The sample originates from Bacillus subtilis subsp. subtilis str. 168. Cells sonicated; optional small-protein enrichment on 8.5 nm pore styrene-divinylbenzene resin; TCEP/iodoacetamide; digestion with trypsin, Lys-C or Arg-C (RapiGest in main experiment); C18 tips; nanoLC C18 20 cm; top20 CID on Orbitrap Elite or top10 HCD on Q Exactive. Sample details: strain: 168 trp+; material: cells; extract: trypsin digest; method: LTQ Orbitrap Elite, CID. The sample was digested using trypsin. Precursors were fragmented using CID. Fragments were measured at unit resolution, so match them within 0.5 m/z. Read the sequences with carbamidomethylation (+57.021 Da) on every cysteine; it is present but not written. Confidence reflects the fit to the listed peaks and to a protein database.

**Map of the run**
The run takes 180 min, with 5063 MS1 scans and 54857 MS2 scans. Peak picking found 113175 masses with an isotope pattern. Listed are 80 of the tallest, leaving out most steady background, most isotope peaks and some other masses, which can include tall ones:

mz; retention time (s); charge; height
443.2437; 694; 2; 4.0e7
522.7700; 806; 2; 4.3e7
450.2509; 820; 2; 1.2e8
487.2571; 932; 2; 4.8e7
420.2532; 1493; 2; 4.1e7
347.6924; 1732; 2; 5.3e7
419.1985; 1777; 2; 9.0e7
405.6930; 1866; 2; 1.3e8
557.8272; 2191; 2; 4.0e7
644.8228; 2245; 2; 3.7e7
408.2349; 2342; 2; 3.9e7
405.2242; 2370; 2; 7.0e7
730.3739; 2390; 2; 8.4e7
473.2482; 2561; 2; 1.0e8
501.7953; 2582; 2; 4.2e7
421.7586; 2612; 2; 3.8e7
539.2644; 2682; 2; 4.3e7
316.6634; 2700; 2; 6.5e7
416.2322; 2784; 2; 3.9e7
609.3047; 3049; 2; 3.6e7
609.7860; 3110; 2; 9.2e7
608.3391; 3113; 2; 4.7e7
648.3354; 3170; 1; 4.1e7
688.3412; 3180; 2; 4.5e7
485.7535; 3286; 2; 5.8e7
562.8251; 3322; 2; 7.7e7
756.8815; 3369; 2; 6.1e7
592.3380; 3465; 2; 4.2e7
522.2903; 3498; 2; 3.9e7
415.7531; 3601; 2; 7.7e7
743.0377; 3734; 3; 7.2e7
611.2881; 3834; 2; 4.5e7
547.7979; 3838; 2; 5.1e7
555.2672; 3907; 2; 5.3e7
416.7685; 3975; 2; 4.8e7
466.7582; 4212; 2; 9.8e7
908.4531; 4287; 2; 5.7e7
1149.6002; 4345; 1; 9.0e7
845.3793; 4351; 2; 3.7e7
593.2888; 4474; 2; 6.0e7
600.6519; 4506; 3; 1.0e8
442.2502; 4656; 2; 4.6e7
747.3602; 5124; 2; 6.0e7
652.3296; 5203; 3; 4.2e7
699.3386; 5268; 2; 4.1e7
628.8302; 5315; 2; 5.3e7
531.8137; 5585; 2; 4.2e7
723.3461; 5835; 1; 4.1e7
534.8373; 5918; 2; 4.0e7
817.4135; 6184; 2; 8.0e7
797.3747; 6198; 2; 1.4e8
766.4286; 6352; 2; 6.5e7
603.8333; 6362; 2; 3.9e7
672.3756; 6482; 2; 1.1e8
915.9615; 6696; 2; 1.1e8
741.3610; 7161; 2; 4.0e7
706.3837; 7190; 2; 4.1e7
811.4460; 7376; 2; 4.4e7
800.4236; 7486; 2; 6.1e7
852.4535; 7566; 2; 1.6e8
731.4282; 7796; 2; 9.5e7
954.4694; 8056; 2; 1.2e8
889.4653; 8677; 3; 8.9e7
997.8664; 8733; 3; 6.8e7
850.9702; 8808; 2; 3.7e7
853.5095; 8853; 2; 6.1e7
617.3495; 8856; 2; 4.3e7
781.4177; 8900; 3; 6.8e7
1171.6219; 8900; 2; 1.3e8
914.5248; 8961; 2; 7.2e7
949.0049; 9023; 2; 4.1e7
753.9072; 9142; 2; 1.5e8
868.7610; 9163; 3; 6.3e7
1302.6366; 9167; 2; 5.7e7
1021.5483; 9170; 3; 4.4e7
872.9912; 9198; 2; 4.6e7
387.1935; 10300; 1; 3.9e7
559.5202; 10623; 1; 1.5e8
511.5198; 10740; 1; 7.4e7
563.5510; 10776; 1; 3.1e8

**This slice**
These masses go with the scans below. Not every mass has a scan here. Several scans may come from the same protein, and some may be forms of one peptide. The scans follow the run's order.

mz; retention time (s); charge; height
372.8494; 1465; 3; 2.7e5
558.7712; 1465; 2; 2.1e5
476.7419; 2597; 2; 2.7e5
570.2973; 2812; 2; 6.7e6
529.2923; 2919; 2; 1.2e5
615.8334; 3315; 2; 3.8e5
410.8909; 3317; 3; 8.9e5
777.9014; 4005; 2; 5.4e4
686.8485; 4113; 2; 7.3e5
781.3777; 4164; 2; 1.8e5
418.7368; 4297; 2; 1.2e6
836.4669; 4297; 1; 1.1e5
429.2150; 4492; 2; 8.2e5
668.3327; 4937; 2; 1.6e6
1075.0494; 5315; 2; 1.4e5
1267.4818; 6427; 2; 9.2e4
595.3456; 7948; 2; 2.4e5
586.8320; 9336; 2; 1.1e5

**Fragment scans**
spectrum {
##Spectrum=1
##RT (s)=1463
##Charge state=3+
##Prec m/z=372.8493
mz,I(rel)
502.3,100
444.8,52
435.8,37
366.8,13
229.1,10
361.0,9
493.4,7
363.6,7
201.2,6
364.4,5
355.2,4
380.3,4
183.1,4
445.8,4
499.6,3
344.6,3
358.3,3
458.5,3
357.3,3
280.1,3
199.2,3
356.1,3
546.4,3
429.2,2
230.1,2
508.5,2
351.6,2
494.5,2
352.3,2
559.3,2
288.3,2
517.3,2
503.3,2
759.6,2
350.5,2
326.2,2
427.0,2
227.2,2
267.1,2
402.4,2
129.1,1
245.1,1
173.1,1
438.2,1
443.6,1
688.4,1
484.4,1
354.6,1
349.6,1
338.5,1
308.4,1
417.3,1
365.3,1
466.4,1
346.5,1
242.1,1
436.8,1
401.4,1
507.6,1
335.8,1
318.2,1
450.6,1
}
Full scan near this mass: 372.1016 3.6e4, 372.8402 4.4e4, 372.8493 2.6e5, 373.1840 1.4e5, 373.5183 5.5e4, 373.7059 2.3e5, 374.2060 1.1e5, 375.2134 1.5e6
Identified fragments:
ion	m/z
y3 2+ +AFK	183.1
y4 +H	502.3
y5 +G	559.3
y6 2+ +E	344.6
y7 2+ +A	380.3
y8 2+ +E	444.8
b2 +ID	229.1
b3 +E	358.3
b4 +A	429.2
y8-H2O 2+	435.8
a2	201.2
p-H2O 3+	366.8
y4 isotope	503.3
Peptide call: IDEAEGHAFK (0.99)

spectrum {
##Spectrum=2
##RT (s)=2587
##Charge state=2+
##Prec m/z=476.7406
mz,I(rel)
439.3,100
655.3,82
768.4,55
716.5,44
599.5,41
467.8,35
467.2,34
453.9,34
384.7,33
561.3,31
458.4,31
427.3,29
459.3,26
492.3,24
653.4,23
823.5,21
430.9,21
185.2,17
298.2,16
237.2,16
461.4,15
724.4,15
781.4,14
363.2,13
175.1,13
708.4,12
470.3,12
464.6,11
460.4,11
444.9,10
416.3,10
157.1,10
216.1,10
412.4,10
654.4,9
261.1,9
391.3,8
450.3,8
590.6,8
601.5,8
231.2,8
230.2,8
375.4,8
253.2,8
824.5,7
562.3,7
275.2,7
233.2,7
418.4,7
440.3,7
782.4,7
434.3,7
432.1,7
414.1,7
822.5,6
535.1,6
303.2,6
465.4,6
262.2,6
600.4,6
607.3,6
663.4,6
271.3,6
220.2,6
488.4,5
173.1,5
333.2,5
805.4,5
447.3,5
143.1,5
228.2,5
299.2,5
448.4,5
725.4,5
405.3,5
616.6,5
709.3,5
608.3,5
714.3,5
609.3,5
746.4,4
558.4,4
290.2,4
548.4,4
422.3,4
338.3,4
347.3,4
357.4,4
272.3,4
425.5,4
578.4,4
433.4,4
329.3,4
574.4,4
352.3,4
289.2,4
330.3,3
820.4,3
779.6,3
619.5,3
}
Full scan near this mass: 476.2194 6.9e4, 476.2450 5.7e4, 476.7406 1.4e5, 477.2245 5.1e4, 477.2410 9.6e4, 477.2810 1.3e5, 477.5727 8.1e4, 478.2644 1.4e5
Identified fragments:
ion	m/z
y1 +R	175.1
y2 +D	290.2
y3 +D	405.3
y4 +S	492.3
y5 +Y	655.3
y6 +I	768.4
y6 2+	384.7
b2 +AL	185.2
b3 +I	298.2
b4 +Y	461.4
b5 +S	548.4
b6 +D	663.4
a2 or y1-H2O	157.1
p-H2O 2+	467.8
Peptide call: ALIYSDDR (0.85)

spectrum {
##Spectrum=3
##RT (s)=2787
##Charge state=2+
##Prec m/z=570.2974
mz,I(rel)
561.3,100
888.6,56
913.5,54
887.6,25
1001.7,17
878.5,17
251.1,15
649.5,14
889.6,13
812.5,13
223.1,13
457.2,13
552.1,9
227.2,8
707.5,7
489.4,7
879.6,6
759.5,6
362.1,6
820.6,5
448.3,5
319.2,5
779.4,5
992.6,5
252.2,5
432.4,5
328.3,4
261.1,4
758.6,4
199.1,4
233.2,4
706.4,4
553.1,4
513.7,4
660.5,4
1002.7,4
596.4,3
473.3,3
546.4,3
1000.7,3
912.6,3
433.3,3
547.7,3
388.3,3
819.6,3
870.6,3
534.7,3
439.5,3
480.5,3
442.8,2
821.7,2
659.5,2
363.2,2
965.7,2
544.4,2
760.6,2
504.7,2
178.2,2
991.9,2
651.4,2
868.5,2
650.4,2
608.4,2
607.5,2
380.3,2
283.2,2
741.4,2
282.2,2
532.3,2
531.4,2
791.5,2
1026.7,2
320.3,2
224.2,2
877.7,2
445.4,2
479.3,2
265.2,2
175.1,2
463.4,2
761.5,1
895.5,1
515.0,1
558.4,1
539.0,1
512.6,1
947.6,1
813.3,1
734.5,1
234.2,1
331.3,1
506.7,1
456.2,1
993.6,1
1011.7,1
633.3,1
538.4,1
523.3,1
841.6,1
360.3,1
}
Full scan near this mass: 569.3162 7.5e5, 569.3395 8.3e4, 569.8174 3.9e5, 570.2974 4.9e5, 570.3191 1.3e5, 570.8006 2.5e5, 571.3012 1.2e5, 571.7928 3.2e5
Identified fragments:
ion	m/z
y4	388.3
y5 +T	489.4
y6 +C	649.5
y7 +Y	812.5
y8 +T	913.5
y8 2+	457.2
b2 +IL	227.2
b3 +T	328.3
b9	965.7
b4-H2O	473.3
a2	199.1
p-H2O 2+	561.3
y6 isotope	650.4
y7 isotope	813.3
Peptide call: ILTYCTGGVR (0.99)

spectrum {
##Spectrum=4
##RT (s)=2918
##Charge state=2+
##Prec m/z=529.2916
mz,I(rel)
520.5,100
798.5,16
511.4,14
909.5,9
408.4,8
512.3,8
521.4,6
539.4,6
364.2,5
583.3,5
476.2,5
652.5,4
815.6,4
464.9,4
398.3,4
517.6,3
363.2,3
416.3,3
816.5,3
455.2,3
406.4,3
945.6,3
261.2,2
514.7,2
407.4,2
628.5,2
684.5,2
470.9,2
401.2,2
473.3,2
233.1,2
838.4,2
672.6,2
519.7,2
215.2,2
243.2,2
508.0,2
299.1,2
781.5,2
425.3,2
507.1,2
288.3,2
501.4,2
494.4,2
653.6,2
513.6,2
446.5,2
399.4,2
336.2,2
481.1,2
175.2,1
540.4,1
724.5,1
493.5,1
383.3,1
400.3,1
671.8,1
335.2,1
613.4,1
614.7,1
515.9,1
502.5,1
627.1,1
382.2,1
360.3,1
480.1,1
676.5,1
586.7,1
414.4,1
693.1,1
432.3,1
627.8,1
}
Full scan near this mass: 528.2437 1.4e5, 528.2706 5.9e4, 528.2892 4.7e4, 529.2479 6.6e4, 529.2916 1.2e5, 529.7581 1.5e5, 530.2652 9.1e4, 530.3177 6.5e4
Identified fragments:
ion	m/z
y4	539.4
y5 +I	652.5
y6 +Y	815.6
y7 2+ +L	464.9
b3 +ELY	406.4
y6-NH3	798.5
p-H2O 2+	520.5
y4 isotope	540.4
y5 isotope	653.6
y6 isotope	816.5
Peptide call: ELYINHLR (0.90)

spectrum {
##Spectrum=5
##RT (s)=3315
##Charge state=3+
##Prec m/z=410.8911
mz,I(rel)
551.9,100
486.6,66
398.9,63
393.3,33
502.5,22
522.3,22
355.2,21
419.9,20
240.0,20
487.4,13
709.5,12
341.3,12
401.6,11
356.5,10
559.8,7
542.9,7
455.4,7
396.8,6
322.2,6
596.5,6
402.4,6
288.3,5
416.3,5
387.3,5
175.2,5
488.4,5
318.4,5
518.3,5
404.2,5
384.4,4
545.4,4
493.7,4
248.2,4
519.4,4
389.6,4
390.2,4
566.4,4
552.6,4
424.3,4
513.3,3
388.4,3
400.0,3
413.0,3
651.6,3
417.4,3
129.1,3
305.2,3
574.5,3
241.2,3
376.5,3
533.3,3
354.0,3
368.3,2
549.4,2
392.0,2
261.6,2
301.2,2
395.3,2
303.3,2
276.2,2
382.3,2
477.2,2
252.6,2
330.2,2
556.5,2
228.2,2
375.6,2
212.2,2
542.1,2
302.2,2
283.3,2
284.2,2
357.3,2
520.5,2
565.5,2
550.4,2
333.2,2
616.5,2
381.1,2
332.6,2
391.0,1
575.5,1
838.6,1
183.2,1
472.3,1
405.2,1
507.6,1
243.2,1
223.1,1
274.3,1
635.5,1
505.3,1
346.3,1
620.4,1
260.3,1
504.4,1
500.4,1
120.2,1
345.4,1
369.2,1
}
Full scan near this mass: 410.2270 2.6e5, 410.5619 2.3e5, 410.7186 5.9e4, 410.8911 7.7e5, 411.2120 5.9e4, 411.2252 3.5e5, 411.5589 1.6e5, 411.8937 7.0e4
Identified fragments:
ion	m/z
y1 +R	175.2
y2 +F	322.2
y3 +A	393.3
y4 +E	522.3
y5 2+ +I	318.4
y7 2+ +PD	424.3
y8 2+ +R	502.5
y9 2+ +V	551.9
b2 +GA	129.1
b4 +VR	384.4
b6 +PD	596.5
b7 +I	709.5
b7 2+	355.2
b8 2+ +E	419.9
b9 2+ +A	455.4
y2-NH3	305.2
Peptide call: GAVRPDIEAFR (0.99)

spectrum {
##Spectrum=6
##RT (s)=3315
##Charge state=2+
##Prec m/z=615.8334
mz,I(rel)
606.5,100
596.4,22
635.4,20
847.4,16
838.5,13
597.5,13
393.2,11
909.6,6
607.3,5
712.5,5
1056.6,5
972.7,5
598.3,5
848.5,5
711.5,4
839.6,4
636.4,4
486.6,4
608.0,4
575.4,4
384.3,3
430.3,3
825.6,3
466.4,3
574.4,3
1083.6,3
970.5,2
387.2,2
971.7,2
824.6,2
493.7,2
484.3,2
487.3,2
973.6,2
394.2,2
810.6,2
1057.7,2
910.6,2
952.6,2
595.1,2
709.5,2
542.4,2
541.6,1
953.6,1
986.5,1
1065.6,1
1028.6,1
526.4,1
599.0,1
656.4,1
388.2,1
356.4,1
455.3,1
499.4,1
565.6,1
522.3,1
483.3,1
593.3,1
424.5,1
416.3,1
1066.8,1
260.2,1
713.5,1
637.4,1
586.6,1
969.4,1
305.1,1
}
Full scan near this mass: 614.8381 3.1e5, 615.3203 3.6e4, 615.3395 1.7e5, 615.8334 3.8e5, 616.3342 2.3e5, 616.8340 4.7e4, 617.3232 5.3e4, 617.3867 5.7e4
Same neutral mass as scan 5, in a different charge state and at about the same time. The peaks in common include scan 5's b4, b6 and y3.
Identified fragments:
ion	m/z
y3 +AFR	393.2
y5 +IE	635.4
y7 +PD	847.4
b4	384.3
b6 +PD	596.4
b8 +IE	838.5
b9 +A	909.6
b10 +F	1056.6
p-H2O 2+	606.5
y3 isotope	394.2
y5 isotope	636.4
b8 isotope	839.6
y7 isotope	848.5
b9 isotope	910.6
b10 isotope	1057.7
Peptide call: GAVRPDIEAFR (0.99)

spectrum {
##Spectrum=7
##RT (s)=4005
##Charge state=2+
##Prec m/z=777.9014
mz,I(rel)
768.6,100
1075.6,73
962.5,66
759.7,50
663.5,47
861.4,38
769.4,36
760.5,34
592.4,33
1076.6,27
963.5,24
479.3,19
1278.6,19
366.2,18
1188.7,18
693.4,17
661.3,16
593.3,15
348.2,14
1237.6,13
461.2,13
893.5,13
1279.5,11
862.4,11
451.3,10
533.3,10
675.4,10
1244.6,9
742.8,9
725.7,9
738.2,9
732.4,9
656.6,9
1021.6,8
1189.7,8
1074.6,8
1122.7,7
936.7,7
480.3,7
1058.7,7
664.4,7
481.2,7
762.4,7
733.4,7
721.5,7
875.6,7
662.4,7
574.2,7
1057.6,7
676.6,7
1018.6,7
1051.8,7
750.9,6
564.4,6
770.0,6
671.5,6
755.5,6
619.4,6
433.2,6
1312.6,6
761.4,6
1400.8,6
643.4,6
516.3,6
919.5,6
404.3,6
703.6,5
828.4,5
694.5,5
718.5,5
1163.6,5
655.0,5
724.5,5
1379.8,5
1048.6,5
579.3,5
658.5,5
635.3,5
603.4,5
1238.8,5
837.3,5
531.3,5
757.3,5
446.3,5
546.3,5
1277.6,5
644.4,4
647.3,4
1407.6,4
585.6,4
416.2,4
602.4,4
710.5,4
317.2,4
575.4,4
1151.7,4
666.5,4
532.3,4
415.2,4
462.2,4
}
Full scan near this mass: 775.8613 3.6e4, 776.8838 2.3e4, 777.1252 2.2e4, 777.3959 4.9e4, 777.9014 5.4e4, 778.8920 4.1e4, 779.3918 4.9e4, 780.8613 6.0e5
Identified fragments:
ion	m/z
y3 +NDR	404.3
y4 +E	533.3
y5 +Q	661.3
y7 +SL	861.4
y8 +T	962.5
y9 +L	1075.6
y10 +I	1188.7
y11 2+ +H	663.5
b3 +LDH	366.2
b4 +I	479.3
b5 +L	592.4
b6 +T	693.4
b8 +SL	893.5
b9 +Q	1021.6
b12 +END	1379.8
y4-NH3	516.3
y9-H2O	1057.6
b3-H2O	348.2
b4-H2O	461.2
b6-H2O	675.4
b7-H2O	762.4
b8-H2O	875.6
a4	451.3
a5	564.4
a10	1122.7
p-H2O 2+	768.6
b4-H2O isotope	462.2
b4 isotope	480.3
b5 isotope	593.3
y5 isotope	662.4
b6 isotope	694.5
y7 isotope	862.4
y8 isotope	963.5
y9 isotope	1076.6
y10 isotope	1189.7
Peptide call: LDHILTSLQENDR as its M+1 isotope (0.99)

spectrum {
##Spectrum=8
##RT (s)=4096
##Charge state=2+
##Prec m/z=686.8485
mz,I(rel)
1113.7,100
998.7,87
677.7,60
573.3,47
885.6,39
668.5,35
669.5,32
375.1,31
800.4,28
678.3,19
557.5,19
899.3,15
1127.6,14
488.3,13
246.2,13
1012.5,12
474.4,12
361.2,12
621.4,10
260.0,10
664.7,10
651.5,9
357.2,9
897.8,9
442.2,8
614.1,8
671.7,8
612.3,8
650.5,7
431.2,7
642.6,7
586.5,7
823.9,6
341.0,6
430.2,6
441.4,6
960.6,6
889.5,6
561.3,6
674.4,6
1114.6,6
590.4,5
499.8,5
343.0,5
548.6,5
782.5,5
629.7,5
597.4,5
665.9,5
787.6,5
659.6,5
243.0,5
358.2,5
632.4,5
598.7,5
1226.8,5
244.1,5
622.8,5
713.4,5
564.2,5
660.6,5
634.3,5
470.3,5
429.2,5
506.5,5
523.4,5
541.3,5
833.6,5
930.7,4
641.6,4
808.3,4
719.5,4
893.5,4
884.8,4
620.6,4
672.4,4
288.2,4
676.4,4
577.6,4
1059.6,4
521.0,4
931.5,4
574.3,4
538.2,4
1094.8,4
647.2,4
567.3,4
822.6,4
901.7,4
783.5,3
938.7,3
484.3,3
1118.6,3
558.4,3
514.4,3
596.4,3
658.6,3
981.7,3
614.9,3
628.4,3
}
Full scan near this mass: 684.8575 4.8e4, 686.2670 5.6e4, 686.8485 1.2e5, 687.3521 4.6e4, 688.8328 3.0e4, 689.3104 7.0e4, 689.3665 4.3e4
Identified fragments:
ion	m/z
y2 +AR	246.2
y3 +D	361.2
y4 +I	474.4
y5 +V	573.3
y7 +TI	787.6
y8 +N	901.7
y9 +P	998.7
y10 +D	1113.7
y10 2+	557.5
y11 2+ +Q	621.4
b2 +MQ	260.0
b3 +D	375.1
b7	800.4
b8 +V	899.3
b9 +I	1012.5
b10 +D	1127.6
y8-H2O 2+	442.2
b2-NH3	243.0
b3-H2O	357.2
p-H2O 2+	677.7
y5 isotope	574.3
y10 isotope	1114.6
Peptide call: MQDPNTIVIDAR (0.99)

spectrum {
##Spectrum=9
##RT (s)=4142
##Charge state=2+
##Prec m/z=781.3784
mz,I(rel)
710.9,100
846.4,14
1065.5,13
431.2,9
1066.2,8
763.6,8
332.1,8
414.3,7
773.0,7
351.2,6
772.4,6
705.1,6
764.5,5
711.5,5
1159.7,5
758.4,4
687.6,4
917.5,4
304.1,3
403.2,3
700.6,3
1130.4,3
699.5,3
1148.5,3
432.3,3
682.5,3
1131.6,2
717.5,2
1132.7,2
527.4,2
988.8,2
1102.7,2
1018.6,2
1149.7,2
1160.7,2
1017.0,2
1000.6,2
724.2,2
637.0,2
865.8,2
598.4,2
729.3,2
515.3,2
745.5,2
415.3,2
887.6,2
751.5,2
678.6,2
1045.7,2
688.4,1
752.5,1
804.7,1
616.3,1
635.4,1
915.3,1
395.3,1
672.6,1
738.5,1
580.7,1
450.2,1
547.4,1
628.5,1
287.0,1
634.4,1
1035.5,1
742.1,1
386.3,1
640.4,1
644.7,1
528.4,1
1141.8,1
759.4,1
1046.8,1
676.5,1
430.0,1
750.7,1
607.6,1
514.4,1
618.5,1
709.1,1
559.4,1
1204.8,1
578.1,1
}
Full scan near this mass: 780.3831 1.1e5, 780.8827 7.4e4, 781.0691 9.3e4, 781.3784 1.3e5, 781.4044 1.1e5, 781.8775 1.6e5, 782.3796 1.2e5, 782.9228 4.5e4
Identified fragments:
ion	m/z
y4	414.3
y5 +L	527.4
y7 +AC	758.4
y12	1159.7
b4	403.2
b12	1148.5
b12-H2O	1130.4
p-H2O 2+	772.4
y4 isotope	415.3
y7 isotope	759.4
b12-H2O isotope	1131.6
y12 isotope	1160.7
Peptide call: GMTLGGGTEACLPAAR (0.99)

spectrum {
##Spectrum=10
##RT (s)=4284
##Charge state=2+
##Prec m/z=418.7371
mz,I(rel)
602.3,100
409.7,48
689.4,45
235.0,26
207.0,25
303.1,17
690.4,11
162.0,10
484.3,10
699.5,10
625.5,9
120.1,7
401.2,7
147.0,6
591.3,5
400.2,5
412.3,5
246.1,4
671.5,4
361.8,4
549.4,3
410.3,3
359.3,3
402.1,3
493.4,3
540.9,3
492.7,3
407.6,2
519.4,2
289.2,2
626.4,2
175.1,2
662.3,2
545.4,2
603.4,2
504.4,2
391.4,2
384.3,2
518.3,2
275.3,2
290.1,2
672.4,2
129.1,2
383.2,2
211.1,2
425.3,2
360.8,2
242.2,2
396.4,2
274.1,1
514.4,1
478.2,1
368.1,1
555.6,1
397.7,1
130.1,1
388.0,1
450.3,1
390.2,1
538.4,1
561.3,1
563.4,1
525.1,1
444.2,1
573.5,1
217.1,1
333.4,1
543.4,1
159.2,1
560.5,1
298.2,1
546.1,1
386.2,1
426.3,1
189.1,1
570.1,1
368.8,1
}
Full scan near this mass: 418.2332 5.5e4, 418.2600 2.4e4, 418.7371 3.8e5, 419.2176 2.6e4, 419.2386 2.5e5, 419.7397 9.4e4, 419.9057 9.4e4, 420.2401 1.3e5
Identified fragments:
ion	m/z
y1 +K	147.0
y2 +V	246.1
y3 +L	359.3
y4 +W	545.4
y5 +G	602.3
y6 +S	689.4
b2 +FS	235.0
b5 +GWL	591.3
y6-H2O	671.5
a2	207.0
a6	662.3
p-H2O 2+	409.7
y5 isotope	603.4
y6-H2O isotope	672.4
Peptide call: FSGWLVK (0.99)

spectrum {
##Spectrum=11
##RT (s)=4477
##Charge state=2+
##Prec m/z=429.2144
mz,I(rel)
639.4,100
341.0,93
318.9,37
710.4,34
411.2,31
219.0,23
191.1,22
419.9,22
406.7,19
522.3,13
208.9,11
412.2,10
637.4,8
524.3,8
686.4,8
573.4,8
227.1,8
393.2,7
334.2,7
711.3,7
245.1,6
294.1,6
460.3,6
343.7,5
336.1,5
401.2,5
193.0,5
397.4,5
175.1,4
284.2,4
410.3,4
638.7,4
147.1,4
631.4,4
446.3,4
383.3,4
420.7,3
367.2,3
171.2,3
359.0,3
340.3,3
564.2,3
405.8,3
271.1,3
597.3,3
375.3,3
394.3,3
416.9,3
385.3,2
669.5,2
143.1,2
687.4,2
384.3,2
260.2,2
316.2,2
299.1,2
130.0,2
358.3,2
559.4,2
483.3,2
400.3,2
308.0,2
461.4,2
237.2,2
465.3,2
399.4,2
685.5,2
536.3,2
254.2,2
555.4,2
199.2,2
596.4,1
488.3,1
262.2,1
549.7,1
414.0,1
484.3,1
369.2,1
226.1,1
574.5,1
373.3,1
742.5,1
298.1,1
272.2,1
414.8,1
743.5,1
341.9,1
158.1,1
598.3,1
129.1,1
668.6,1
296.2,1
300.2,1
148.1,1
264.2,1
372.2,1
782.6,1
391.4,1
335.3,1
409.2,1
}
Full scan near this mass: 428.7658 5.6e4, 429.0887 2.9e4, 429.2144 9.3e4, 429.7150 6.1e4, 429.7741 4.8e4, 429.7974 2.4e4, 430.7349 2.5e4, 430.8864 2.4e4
Identified fragments:
ion	m/z
y1 +K	147.1
y2 +F	294.1
y3 +V	393.2
y4 +M	524.3
y5 +D	639.4
y6 +A	710.4
b2 +FA	219.0
b3 +D	334.2
b5 +MV	564.2
b6 +F	711.3
y3-H2O	375.3
b3-H2O	316.2
a2	191.1
y3 isotope	394.3
Peptide call: FADMVFK (0.99)

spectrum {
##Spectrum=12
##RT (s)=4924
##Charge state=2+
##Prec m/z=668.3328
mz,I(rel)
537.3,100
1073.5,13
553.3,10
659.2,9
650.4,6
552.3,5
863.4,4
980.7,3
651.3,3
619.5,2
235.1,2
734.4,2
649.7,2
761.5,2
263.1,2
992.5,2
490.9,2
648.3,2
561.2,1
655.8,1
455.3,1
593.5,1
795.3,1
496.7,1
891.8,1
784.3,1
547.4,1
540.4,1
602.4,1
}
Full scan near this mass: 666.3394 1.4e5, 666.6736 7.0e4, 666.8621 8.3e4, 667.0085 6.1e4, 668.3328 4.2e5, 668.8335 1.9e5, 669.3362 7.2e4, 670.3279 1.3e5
Identified fragments:
ion	m/z
y5	619.5
y7 +ED	863.4
y9 +PI	1073.5
y9 2+	537.3
b4-H2O	455.3
a2	235.1
p-H2O 2+	659.2
Peptide call: YVPIEDPEAFR (0.90)

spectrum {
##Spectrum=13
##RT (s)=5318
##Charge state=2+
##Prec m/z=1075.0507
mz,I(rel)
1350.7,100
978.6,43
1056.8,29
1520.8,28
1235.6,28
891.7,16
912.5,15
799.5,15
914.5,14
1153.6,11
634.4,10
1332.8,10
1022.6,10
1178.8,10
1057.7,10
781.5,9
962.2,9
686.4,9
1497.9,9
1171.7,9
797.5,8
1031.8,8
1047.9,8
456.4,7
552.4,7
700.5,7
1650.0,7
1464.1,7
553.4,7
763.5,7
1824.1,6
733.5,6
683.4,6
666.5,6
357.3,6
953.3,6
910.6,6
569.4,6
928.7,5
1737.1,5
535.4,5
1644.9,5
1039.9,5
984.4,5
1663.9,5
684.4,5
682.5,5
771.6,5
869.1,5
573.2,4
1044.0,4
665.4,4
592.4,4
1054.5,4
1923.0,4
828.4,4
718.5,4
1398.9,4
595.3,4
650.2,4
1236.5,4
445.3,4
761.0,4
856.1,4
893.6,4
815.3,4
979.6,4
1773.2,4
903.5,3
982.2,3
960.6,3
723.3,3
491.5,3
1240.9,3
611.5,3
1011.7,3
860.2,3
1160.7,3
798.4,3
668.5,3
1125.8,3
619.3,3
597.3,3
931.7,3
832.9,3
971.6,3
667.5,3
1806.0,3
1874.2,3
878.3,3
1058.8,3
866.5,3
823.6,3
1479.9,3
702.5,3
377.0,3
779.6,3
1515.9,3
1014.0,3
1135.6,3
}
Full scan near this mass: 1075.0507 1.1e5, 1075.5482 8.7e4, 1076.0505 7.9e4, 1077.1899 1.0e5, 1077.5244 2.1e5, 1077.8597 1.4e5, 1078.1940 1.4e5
Identified fragments:
ion	m/z
y5	634.4
y6 +V	733.5
y8 +GT	891.7
y9 +S	978.6
y11 +TV	1178.8
y12 +G	1235.6
y13 +N(deam)	1350.7
y15 +GI	1520.8
y15 2+	761.0
y16 +E	1650.0
y17 2+ +S	869.1
y18 2+ +S	912.5
y19 +V	1923.0
y19 2+	962.2
b7	686.4
b8 +I	799.5
b9 +N(deam)	914.5
b10 +G	971.6
b12 +TV	1171.7
b16	1515.9
b17 +E	1644.9
y9-H2O	960.6
y11-H2O	1160.7
y18-H2O	1806.0
b6-H2O	611.5
b7-H2O	668.5
b8-H2O	781.5
b12-H2O	1153.6
b16-H2O	1497.9
a8	771.6
y9 isotope	979.6
y12 isotope	1236.5
Peptide call: ILVSSEGIN(deam)GTVSGTVEQTEK (0.99)

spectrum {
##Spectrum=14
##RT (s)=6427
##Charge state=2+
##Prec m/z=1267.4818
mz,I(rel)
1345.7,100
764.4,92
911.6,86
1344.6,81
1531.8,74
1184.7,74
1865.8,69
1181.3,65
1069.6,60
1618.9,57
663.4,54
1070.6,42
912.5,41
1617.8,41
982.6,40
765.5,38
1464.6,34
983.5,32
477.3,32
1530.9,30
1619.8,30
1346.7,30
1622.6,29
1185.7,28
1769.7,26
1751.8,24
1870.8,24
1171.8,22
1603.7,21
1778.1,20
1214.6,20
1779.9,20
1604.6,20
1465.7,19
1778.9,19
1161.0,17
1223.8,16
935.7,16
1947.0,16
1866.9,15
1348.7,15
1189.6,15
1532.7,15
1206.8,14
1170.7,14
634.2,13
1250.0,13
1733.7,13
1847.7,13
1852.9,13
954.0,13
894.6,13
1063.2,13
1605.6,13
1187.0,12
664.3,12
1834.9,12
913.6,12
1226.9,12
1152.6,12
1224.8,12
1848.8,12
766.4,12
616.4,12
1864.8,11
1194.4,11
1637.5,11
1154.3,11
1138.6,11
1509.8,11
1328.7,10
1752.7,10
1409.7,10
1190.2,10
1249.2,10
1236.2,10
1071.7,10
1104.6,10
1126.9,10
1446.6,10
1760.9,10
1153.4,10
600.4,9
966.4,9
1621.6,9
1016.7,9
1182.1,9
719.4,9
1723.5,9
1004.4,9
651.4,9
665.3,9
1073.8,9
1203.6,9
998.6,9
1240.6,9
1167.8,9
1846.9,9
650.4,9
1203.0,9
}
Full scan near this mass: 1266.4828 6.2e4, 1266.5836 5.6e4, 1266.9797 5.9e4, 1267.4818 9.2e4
Identified fragments:
ion	m/z
y5	477.3
y6 +W	663.4
y7 +T	764.4
y8 +F	911.6
y9 +A	982.6
y10 +S	1069.6
y11 +D	1184.7
y12 +C	1344.6
y13 +W	1530.9
y14 +S	1617.8
y16 +SC	1864.8
b14	1621.6
b6-H2O	650.4
y6 isotope	664.3
y7 isotope	765.5
y8 isotope	912.5
y10 isotope	1070.6
y11 isotope	1185.7
Peptide call: TAGCDYSCSWCDSAFTWDGSAK as its M+2 isotope (0.99)

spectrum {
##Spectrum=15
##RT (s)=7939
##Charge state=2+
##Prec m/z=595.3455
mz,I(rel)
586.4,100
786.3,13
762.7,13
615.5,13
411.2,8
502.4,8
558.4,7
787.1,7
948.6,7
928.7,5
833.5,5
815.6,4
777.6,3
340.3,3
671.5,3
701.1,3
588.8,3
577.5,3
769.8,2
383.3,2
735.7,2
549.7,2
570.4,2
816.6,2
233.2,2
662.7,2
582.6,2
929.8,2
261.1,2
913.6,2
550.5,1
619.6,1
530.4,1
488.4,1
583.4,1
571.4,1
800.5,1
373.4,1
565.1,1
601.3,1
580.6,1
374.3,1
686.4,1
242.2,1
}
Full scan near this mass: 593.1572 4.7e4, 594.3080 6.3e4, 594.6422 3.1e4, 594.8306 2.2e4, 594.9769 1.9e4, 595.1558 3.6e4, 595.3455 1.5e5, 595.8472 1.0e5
Identified fragments:
ion	m/z
y4	502.4
y5 +I	615.5
y6 +F	762.7
y7 +A	833.5
y8 +D	948.6
y7-H2O	815.6
b3-NH3	340.3
b4-NH3	411.2
b5-NH3	558.4
b6-NH3	671.5
p-H2O 2+	586.4
Peptide call: QLDAFIELLK (0.99)

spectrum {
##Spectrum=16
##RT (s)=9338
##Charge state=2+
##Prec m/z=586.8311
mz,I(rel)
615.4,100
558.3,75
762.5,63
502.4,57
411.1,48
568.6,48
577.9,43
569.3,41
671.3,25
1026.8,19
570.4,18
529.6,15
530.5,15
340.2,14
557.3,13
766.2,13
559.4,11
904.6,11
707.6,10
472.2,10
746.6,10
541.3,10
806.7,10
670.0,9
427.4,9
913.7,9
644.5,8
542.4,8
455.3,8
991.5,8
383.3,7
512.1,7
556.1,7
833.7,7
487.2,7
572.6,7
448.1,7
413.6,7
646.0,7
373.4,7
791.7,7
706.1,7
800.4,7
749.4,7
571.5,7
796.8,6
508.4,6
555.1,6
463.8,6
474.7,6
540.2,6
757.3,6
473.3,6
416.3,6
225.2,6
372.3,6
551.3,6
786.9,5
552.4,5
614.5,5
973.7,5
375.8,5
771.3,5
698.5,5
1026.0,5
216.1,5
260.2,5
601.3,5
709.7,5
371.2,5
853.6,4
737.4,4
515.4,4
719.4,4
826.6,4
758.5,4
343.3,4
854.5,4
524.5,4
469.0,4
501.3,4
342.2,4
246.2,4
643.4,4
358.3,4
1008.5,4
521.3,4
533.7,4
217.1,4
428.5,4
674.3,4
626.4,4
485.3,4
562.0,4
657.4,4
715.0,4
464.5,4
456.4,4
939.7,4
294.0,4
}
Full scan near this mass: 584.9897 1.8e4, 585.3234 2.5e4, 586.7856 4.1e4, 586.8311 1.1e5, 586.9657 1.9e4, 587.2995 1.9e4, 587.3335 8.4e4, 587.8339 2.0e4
Against scan 15, this peptide measures about 17.03 Da lighter. Recurring here: that scan's y4, y5 and y6.
Identified fragments:
ion	m/z
y2 +LK	260.2
y4 +EL	502.4
y5 +I	615.4
y6 +F	762.5
b2 +(pyro)-QL	225.2
b3 +D	340.2
b4 +A	411.1
b5 +F	558.3
b6 +I	671.3
b7 +E	800.4
y4-NH3	485.3
b5-NH3	541.3
a4	383.3
p-H2O 2+	577.9
b5 isotope	559.4
Peptide call: (pyro)-QLDAFIELLK (0.99)

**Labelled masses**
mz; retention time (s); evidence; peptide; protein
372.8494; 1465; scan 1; IDEAEGHAFK; trhO
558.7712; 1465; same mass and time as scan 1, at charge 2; IDEAEGHAFK; trhO
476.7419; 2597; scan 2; ALIYSDDR; fadN
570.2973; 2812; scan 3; ILTYCTGGVR; trhO
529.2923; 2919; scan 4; ELYINHLR; fadN
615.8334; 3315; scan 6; GAVRPDIEAFR; trhO
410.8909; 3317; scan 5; GAVRPDIEAFR; trhO
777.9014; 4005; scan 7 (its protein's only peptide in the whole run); LDHILTSLQENDR as its M+1 isotope; queE (rests on one peptide)
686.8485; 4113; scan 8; MQDPNTIVIDAR; trhO
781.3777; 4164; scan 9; GMTLGGGTEACLPAAR; fadN
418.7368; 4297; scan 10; FSGWLVK; trhO
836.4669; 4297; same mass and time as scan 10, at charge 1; FSGWLVK; trhO
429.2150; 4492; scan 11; FADMVFK; trhO
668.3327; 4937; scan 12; YVPIEDPEAFR; trhO
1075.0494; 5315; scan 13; ILVSSEGIN(deam)GTVSGTVEQTEK; trhO
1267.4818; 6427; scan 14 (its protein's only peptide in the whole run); TAGCDYSCSWCDSAFTWDGSAK as its M+2 isotope; queE (rests on one peptide)
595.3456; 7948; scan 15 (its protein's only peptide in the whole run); QLDAFIELLK; queE (rests on one peptide)
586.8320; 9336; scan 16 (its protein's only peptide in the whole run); (pyro)-QLDAFIELLK; queE (rests on one peptide)

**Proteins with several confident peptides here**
- Scans 1, 3, 5, 6, 8, 10, 11, 12 and 13: 8 peptides of tRNA uridine(34) hydroxylase (trhO, O31457). These scans cover residues 13-23, 39-59, 70-86, 124-135, 147-157, 175-184 and 188-194 of its 322 residues.
- Scans 2, 4 and 9: 3 peptides of Probable 3-hydroxyacyl-CoA dehydrogenase (fadN, O32178). These scans cover residues 348-355, 581-596 and 623-630 of its 789 residues.
- Scans 7, 14, 15 and 16: 3 peptides of 7-carboxy-7-deazaguanine synthase (queE, O31677). These scans cover residues 31-52, 90-99 and 142-154 of its 243 residues.